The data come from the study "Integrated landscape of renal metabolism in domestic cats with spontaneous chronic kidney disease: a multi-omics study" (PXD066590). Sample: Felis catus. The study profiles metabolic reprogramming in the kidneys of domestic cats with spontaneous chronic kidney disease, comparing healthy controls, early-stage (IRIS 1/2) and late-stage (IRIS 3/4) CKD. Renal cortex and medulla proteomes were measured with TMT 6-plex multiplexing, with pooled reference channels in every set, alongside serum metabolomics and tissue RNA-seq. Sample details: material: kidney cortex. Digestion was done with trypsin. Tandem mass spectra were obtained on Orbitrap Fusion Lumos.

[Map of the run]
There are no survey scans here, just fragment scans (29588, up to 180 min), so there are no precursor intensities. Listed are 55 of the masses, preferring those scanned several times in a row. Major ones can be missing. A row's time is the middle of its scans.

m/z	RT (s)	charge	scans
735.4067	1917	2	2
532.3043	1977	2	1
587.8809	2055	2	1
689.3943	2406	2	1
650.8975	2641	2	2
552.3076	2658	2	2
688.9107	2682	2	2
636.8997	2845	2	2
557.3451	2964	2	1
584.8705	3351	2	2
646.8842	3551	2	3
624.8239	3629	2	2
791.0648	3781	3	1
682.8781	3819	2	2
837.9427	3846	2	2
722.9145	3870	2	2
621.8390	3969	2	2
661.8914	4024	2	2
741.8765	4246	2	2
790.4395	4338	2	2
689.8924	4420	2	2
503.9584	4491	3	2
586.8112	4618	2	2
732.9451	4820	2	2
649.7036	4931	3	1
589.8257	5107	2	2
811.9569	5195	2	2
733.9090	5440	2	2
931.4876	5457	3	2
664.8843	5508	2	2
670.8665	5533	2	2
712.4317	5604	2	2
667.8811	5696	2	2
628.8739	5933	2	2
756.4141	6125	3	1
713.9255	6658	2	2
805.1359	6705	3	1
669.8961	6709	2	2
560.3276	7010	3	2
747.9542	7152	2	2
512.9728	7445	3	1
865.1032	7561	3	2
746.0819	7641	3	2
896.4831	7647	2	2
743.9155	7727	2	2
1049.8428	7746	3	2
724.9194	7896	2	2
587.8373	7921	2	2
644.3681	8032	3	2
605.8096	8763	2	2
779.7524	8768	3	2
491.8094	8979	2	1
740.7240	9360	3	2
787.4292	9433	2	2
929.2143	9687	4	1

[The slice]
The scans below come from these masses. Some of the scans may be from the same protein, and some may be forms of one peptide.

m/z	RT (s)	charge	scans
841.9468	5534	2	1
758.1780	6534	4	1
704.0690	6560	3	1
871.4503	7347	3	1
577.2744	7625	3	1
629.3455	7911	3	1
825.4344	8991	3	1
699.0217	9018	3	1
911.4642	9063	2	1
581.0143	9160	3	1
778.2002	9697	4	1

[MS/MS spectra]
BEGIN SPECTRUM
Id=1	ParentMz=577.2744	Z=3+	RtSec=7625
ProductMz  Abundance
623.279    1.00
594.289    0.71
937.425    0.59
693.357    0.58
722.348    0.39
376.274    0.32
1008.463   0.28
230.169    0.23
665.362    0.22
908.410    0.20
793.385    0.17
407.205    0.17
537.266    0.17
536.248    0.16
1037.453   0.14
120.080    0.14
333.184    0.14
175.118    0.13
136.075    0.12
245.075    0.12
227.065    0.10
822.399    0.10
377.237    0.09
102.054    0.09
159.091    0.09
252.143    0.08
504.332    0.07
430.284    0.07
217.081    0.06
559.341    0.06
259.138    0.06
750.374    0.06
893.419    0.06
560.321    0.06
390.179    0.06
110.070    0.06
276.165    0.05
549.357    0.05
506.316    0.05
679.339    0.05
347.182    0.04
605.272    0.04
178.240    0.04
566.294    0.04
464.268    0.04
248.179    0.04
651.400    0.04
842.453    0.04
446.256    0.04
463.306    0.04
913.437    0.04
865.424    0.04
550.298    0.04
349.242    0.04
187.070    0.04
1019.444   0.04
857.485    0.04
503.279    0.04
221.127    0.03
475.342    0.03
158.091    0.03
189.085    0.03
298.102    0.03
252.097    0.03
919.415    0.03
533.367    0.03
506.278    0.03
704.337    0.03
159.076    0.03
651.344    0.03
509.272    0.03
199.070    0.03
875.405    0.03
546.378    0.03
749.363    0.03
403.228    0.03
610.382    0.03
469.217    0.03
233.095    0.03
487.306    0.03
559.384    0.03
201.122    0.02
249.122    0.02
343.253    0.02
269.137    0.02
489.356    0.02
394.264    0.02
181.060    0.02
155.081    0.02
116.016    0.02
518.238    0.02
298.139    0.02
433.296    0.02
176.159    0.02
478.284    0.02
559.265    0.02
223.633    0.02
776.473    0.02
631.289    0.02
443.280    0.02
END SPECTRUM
Call: (+229.16)-FC(+57.02)GVEDAVSEMTR - near certain
From: Phosphoserine phosphatase (PSPH, A0ABI7XMX9)
Identified fragments:
175.12	y1
276.17	y2
407.21	y3
536.25	y4
623.28	y5
722.35	y6
793.39	y7
908.41	y8
1037.45	y9
377.24	b1
537.27	b2
594.29	b3
693.36	b4
822.40	b5
937.43	b6
1008.46	b7
158.09	y1-NH3
259.14	y2-NH3
390.18	y3-NH3
518.24	y4-H2O
605.27	y5-H2O
704.34	y6-H2O
1019.44	y9-H2O
919.42	b6-H2O
349.24	a1
509.27	a2
566.29	a3
665.36	a4
159.08	internal DA-CO
187.07	internal DA
189.09	internal SE-CO
199.07	internal SE-H2O
217.08	internal SE
227.07	internal ED-H2O
233.10	internal MT
245.08	internal ED
102.05	imm E
120.08	imm F
230.17	whole tag

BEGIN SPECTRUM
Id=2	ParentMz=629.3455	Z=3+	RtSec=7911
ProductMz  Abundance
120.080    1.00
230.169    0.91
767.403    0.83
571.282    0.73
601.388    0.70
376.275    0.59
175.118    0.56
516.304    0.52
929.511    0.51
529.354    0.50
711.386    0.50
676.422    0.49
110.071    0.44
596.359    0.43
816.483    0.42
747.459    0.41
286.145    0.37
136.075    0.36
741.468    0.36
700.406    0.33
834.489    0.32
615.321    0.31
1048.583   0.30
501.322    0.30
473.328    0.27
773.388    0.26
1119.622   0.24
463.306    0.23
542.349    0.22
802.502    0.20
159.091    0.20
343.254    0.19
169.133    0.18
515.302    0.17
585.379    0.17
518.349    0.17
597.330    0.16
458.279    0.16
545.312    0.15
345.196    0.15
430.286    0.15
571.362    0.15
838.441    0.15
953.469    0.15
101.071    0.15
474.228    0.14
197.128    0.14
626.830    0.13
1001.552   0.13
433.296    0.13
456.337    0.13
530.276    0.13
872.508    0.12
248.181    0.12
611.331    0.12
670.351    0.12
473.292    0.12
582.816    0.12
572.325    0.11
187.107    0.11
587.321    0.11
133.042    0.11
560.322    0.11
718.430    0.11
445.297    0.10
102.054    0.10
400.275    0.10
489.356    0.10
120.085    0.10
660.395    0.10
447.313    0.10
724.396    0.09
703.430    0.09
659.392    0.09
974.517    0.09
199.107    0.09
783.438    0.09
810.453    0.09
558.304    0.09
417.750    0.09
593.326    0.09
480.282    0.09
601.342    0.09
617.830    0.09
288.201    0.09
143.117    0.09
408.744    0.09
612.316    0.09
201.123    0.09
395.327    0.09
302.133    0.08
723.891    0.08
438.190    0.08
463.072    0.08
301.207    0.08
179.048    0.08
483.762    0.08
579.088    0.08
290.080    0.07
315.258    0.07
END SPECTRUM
Call: (+229.16)-LSVFASVDAPVPPSDR - near certain
From: Pitrilysin metalloproteinase 1 (PITRM1, A0ABI7Z2T3)
Identified fragments:
175.12	y1
474.23	y4
571.28	y5
286.15	y5++
670.35	y6
767.40	y7
838.44	y8
953.47	y9
343.25	b1
430.29	b2
529.35	b3
676.42	b4
747.46	b5
834.49	b6
1048.58	b8
1119.62	b9
816.48	b6-H2O
315.26	a1
302.13	internal SVD
120.08	imm F
230.17	whole tag

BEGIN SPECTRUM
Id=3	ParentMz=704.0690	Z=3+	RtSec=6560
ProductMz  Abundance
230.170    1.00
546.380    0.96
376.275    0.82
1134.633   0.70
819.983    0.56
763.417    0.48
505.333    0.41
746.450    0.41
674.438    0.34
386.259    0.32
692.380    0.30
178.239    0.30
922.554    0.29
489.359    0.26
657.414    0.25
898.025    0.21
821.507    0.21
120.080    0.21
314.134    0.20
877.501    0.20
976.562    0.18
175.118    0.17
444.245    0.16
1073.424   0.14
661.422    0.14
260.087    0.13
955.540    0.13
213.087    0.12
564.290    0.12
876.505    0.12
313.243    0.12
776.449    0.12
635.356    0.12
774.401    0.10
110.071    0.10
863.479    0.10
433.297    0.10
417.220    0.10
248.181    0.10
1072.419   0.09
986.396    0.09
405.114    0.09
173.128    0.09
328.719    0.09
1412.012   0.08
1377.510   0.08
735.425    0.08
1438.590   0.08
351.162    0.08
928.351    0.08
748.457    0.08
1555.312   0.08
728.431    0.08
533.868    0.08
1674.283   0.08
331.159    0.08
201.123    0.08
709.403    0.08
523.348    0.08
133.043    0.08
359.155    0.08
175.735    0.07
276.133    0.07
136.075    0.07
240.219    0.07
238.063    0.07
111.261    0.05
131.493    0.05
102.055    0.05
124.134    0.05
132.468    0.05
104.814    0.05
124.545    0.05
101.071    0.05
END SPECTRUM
Call: not identified

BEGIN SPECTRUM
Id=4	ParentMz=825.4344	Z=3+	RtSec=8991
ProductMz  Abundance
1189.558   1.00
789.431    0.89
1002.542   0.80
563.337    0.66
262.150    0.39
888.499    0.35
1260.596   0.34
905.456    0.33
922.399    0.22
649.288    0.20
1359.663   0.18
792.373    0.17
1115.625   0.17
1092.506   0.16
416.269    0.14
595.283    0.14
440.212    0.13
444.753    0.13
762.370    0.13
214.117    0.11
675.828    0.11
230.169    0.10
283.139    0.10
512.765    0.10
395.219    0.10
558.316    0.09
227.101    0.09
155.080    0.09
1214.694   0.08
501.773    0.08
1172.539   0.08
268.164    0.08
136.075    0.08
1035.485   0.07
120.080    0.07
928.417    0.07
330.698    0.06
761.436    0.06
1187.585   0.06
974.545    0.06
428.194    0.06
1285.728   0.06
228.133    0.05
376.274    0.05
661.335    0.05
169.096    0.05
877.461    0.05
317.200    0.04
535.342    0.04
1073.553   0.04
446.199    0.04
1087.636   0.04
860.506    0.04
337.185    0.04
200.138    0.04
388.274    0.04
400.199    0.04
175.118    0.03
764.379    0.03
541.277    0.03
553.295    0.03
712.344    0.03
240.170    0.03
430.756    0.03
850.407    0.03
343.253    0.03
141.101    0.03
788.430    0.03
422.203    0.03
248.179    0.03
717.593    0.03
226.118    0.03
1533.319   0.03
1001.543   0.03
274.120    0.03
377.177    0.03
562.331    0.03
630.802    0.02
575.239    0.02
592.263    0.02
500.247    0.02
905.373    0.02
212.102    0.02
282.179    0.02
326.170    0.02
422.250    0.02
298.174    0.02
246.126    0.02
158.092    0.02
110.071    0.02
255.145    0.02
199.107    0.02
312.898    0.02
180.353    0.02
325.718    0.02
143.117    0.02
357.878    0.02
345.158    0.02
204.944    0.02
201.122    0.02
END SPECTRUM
Call: (+229.16)-SVFPEVNIVAPGIC(+57.02)IGNTDSR - near certain
From: Peptidase M20 dimerisation domain-containing protein (PM20D1, A0ABI7XTH0)
Identified fragments:
175.12	y1
262.15	y2
377.18	y3
592.26	y5
649.29	y6
762.37	y7
922.40	y8
1035.49	y9
1092.51	y10
1189.56	y11
595.28	y11++
1260.60	y12
630.80	y12++
1359.66	y13
317.20	b1
416.27	b2
563.34	b3
789.43	b5
888.50	b6
1002.54	b7
1115.63	b8
1214.69	b9
1285.73	b10
158.09	y1-NH3
575.24	y5-NH3
905.37	y8-NH3
1172.54	y11-NH3
388.27	a2
535.34	a3
761.44	a5
860.51	a6
974.55	a7
1087.64	a8
141.10	internal AP-CO
155.08	internal PG
169.10	internal AP
199.11	internal PE-CO
200.14	internal NI-CO
214.12	internal VN
226.12	internal APG
227.10	internal PE
228.13	internal NI
246.13	internal IC(+57.02)-CO
268.16	internal VAP
274.12	internal IC(+57.02)
326.17	internal PEV
428.19	internal PGIC(+57.02)
440.21	internal PEVN
541.28	internal PGIC(+57.02)I
553.30	internal PEVNI
120.08	imm F
230.17	whole tag

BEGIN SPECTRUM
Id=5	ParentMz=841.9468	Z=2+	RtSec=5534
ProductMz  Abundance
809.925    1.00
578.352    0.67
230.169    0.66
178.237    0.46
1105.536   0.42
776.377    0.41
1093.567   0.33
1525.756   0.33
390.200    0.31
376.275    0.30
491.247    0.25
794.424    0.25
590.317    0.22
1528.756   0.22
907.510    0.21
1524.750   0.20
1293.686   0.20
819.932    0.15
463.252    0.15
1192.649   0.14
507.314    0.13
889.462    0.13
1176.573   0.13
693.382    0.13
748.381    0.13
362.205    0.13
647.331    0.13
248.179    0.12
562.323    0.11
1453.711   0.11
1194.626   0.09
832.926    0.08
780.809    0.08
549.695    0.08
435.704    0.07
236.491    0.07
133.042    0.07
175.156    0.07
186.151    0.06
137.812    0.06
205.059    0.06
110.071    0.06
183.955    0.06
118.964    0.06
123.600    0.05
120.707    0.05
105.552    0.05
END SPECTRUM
Call: (+229.16)-C(+57.02)TVGEITDAMK(+229.16) - near certain
From: Methylmalonyl-CoA mutase, mitochondrial (MMUT, A0ABI7YG47)
Identified fragments:
376.28	y1
507.31	y2
578.35	y3
693.38	y4
794.42	y5
907.51	y6
1093.57	y8
1192.65	y9
1293.69	y10
390.20	b1
491.25	b2
590.32	b3
647.33	b4
776.38	b5
889.46	b6
1105.54	b8
1176.57	b9
362.21	a1
463.25	a2
562.32	a3
748.38	a5
133.04	imm C(cam)
230.17	whole tag

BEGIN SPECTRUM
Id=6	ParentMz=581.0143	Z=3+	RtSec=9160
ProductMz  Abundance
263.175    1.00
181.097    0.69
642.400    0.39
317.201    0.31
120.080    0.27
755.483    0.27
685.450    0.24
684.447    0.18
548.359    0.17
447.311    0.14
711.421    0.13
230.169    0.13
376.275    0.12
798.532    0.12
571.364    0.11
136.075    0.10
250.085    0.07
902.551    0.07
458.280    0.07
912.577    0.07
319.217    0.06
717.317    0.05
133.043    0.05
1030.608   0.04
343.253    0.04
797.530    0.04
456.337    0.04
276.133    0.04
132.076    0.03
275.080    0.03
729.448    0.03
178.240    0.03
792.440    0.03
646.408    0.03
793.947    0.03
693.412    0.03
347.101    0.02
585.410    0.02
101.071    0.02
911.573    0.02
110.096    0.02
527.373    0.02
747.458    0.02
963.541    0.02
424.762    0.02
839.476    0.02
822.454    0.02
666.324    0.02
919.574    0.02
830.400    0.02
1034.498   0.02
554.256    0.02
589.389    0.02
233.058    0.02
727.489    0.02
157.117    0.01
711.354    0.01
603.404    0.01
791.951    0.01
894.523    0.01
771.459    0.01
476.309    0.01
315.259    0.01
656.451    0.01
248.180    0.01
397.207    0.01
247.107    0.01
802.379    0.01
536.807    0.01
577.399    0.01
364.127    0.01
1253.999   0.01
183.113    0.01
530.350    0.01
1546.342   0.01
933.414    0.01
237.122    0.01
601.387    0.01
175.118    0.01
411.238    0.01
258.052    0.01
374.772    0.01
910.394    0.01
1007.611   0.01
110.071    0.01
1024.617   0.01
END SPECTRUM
Call: (+229.16)-IIADIFQYTAK(+229.16) - near certain
From: Methylmalonyl-CoA mutase, mitochondrial (MMUT, A0ABI7YG47)
Identified fragments:
376.28	y1
447.31	y2
548.36	y3
711.42	y4
839.48	y5
343.25	b1
456.34	b2
527.37	b3
642.40	b4
755.48	b5
902.55	b6
1030.61	b7
530.35	y3-H2O
693.41	y4-H2O
822.45	y5-NH3
411.24	y5-H2O++
315.26	a1
727.49	a5
101.07	imm Q
120.08	imm F
136.08	imm Y
230.17	whole tag

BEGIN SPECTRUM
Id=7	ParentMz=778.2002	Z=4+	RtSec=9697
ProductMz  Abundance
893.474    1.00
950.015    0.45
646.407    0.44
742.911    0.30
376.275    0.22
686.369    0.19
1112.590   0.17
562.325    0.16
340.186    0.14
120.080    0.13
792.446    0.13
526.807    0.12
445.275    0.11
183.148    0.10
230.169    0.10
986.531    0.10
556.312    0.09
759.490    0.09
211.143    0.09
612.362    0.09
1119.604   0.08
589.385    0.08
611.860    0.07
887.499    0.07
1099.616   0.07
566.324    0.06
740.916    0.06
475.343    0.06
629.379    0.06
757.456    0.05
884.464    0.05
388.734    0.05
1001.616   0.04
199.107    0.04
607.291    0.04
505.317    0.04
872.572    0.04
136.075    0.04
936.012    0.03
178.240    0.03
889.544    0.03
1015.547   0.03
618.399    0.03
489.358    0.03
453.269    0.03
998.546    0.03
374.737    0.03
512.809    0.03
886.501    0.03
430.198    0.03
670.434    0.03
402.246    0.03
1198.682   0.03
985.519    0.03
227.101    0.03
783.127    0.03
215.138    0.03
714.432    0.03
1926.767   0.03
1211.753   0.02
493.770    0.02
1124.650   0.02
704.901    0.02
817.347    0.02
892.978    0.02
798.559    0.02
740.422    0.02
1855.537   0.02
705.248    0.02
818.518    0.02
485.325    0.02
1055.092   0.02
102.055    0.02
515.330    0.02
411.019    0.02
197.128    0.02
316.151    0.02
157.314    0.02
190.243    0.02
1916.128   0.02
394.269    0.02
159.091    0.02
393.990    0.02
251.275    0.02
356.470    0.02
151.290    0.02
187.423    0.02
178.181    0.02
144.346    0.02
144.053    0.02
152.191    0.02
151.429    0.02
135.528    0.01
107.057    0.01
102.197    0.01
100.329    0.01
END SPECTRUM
Call: (+229.16)-FDDK(+229.16)FPYLVSDIPIELLGNVK(+229.16) - near certain
From: Cytochrome P450 family 7 subfamily B member 1 (CYP7B1, A0ABI7WC36)
Identified fragments:
376.28	y1
475.34	y2
589.39	y3
646.41	y4
759.49	y5
872.57	y6
1001.62	y7
1211.75	y9
607.29	b3
556.31	b5++
686.37	b7++
742.91	b8++
792.45	b9++
893.47	b11++
950.02	b12++
998.55	b13++
1055.09	b14++
1119.60	b15++
629.38	y4-NH3
884.46	b11-H2O++
183.15	internal IP-CO
211.14	internal IP
316.15	internal SDI
340.19	internal PIE
453.27	internal IPIE
102.06	imm E
120.08	imm F
136.08	imm Y
230.17	whole tag

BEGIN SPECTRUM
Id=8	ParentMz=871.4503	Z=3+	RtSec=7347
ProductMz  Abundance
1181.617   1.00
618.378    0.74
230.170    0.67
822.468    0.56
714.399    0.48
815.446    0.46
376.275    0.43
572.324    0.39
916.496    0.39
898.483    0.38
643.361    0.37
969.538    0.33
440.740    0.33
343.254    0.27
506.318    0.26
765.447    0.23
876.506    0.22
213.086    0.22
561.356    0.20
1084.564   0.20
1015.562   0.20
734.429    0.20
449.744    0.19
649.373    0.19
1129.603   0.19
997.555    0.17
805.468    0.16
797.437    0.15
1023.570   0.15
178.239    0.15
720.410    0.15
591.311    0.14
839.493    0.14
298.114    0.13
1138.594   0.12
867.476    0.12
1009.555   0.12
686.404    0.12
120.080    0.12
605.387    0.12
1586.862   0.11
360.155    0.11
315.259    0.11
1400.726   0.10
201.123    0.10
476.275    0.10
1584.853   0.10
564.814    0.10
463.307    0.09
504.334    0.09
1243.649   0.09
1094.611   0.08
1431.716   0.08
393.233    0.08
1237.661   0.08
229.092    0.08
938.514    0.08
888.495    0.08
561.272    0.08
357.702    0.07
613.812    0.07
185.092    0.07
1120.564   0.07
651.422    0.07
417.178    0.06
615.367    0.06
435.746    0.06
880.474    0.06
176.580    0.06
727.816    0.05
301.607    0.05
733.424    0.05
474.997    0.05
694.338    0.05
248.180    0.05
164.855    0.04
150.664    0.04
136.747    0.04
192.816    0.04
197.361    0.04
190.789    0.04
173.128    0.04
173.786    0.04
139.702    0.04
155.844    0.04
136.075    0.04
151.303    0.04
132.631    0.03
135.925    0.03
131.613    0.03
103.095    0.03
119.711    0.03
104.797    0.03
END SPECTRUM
Call: (+229.16)-IGGDAATTVNNSTPDFGFGGQK(+229.16) - near certain
From: K Homology domain-containing protein (KHSRP, A0ABI8ASL3)
Identified fragments:
376.28	y1
504.33	y2
561.36	y3
618.38	y4
765.45	y5
822.47	y6
969.54	y7
1084.56	y8
1181.62	y9
591.31	y9++
343.25	b1
572.32	b4
643.36	b5
714.40	b6
815.45	b7
916.50	b8
1015.56	b9
1129.60	b10
1243.65	b11
1431.72	b13
797.44	b7-H2O
898.48	b8-H2O
997.56	b9-H2O
315.26	a1
615.37	a5
686.40	a6
888.50	a8
173.13	internal TV-CO
185.09	internal PD-CO
201.12	internal TV
213.09	internal PD
229.09	internal NN
360.16	internal PDF
417.18	internal PDFG
120.08	imm F
230.17	whole tag

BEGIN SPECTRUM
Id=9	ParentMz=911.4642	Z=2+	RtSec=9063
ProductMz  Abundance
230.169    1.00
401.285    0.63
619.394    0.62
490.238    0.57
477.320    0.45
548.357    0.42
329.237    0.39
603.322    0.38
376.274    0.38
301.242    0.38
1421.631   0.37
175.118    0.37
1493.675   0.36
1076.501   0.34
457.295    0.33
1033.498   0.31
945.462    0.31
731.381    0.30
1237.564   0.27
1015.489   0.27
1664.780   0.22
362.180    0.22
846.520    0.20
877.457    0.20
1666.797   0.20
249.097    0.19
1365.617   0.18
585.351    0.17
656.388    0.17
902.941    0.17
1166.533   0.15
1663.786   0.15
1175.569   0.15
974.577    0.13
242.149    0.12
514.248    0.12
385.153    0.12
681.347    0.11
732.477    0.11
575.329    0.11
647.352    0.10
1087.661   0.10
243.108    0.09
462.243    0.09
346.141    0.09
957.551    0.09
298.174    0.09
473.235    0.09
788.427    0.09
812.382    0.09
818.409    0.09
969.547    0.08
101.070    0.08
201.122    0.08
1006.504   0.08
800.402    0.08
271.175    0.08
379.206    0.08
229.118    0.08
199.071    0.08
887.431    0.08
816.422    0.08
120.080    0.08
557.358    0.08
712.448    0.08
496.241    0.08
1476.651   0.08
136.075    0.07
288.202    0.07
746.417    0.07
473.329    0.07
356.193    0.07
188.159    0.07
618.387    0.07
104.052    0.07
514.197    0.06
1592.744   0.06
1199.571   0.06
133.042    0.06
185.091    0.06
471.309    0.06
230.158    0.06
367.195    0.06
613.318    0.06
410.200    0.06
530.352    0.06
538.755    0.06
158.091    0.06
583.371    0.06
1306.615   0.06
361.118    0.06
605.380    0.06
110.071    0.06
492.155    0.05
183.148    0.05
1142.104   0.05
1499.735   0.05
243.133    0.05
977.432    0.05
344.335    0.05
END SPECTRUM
Call: (+229.16)-VQQAC(+57.02)EMVMDILR - near certain
From: K Homology domain-containing protein (KHSRP, A0ABI8ASL3)
Identified fragments:
175.12	y1
288.20	y2
401.29	y3
647.35	y5
746.42	y6
877.46	y7
1006.50	y8
1166.53	y9
1237.56	y10
1365.62	y11
1493.68	y12
329.24	b1
457.30	b2
585.35	b3
656.39	b4
816.42	b5
945.46	b6
1076.50	b7
1175.57	b8
1306.62	b9
1421.63	b10
158.09	y1-NH3
271.18	y2-NH3
1476.65	y12-NH3
301.24	a1
557.36	a3
788.43	a5
902.94	prec-NH3++
346.14	internal VMD
361.12	internal AC(+57.02)E
492.16	internal AC(+57.02)EM
101.07	imm Q
104.05	imm M
133.04	imm C(cam)
230.17	whole tag

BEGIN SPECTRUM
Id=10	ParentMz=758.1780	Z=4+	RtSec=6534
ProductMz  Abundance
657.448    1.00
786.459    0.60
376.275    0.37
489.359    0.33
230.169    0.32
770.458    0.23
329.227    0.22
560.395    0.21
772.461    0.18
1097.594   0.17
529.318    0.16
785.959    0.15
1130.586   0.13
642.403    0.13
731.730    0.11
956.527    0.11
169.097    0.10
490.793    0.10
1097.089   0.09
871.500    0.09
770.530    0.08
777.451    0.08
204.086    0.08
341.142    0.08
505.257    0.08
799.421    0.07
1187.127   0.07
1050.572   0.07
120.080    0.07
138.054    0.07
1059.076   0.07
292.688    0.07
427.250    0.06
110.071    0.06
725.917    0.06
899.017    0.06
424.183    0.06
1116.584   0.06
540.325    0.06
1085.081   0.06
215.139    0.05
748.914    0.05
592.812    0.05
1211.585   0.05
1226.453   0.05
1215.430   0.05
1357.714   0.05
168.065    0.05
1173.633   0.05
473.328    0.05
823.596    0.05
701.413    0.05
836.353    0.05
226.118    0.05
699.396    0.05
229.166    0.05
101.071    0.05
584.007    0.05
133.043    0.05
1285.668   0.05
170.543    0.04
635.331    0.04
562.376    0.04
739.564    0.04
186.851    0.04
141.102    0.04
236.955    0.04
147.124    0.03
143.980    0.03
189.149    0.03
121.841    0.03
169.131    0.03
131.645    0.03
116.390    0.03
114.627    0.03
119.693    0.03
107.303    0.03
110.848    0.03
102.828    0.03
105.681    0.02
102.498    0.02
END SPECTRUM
Call: (+229.16)-GLELQTQQSK(+229.16)PQDTSC(+57.02)LPALK(+229.16) - near certain
From: Pitrilysin metalloproteinase 1 (PITRM1, A0ABI7Z2T3)
Identified fragments:
376.28	y1
489.36	y2
560.40	y3
657.45	y4
329.23	y4++
770.53	y5
529.32	b3
642.40	b4
770.46	b5
871.50	b6
786.46	b10++
899.02	b12++
956.53	b13++
1050.57	b15++
1130.59	b16++
1187.13	b17++
777.45	b10-H2O++
141.10	internal PA-CO
169.10	internal PA
226.12	internal PQ
341.14	internal PQD
701.41	internal QQSK(+229.16)
101.07	imm Q
133.04	imm C(cam)
230.17	whole tag

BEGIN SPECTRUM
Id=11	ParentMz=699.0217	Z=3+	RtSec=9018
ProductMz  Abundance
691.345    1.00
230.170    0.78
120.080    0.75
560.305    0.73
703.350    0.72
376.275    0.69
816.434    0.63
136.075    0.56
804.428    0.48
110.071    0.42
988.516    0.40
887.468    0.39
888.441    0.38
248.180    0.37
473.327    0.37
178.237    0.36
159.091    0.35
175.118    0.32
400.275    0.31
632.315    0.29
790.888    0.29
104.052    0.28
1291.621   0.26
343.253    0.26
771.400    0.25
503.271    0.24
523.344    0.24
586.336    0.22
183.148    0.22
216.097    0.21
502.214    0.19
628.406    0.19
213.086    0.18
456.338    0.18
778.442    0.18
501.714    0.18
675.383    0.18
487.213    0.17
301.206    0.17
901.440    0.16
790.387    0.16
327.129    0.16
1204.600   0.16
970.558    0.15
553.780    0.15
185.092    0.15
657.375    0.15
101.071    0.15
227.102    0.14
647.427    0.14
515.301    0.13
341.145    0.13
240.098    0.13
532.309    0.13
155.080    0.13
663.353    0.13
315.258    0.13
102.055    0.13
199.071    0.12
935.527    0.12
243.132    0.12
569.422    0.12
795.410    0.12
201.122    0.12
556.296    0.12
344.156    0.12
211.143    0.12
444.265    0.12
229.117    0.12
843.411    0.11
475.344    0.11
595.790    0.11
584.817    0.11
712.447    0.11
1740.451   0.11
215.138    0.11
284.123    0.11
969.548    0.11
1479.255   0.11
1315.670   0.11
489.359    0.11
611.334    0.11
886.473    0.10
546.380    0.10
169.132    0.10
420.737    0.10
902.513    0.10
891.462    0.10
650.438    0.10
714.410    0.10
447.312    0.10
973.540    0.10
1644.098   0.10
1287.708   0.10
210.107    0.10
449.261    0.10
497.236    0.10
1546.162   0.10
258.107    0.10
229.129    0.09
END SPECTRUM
Call: (+229.16)-AVC(+57.02)MLSN(+0.98)TTAIAEAWAR - toss-up
From: Tubulin alpha 1c (A0ABI7ZID2), if the peptide is right
Identified fragments:
175.12	y1
503.27	y4
632.32	y5
703.35	y6
816.43	y7
887.47	y8
988.52	y9
1204.60	y11
1291.62	y12
301.21	b1
400.28	b2
560.31	b3
691.35	b4
804.43	b5
891.46	b6
229.13	y2-NH3
532.31	a3
663.35	a4
102.06	imm E
104.05	imm M
159.09	imm W
230.17	whole tag

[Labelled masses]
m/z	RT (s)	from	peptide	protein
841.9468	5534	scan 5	(+229.16)-C(+57.02)TVGEITDAMK(+229.16)	MMUT
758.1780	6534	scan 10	(+229.16)-GLELQTQQSK(+229.16)PQDTSC(+57.02)LPALK(+229.16)	PITRM1
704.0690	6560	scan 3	unknown	-
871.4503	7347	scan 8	(+229.16)-IGGDAATTVNNSTPDFGFGGQK(+229.16)	KHSRP
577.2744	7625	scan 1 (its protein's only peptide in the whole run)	(+229.16)-FC(+57.02)GVEDAVSEMTR	PSPH (rests on one peptide)
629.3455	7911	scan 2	(+229.16)-LSVFASVDAPVPPSDR	PITRM1
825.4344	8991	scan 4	(+229.16)-SVFPEVNIVAPGIC(+57.02)IGNTDSR	PM20D1
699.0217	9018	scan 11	(+229.16)-AVC(+57.02)MLSN(+0.98)TTAIAEAWAR (only a guess)	Tubulin alpha 1c (A0ABI7ZID2), if the peptide is right
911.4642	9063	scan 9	(+229.16)-VQQAC(+57.02)EMVMDILR	KHSRP
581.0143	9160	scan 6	(+229.16)-IIADIFQYTAK(+229.16)	MMUT
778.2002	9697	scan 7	(+229.16)-FDDK(+229.16)FPYLVSDIPIELLGNVK(+229.16)	CYP7B1

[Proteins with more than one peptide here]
- Scans 2 and 10: 2 peptides of Pitrilysin metalloproteinase 1 (PITRM1, A0ABI7Z2T3). These scans cover residues 541-561 and 956-971 of its 1036 residues.
- Scans 5 and 6: 2 peptides of Methylmalonyl-CoA mutase, mitochondrial (MMUT, A0ABI7YG47). These scans cover residues 241-251 and 560-570 of its 769 residues.
- Scans 8 and 9: 2 peptides of K Homology domain-containing protein (KHSRP, A0ABI8ASL3). These scans cover residues 91-112 and 295-307 of its 713 residues.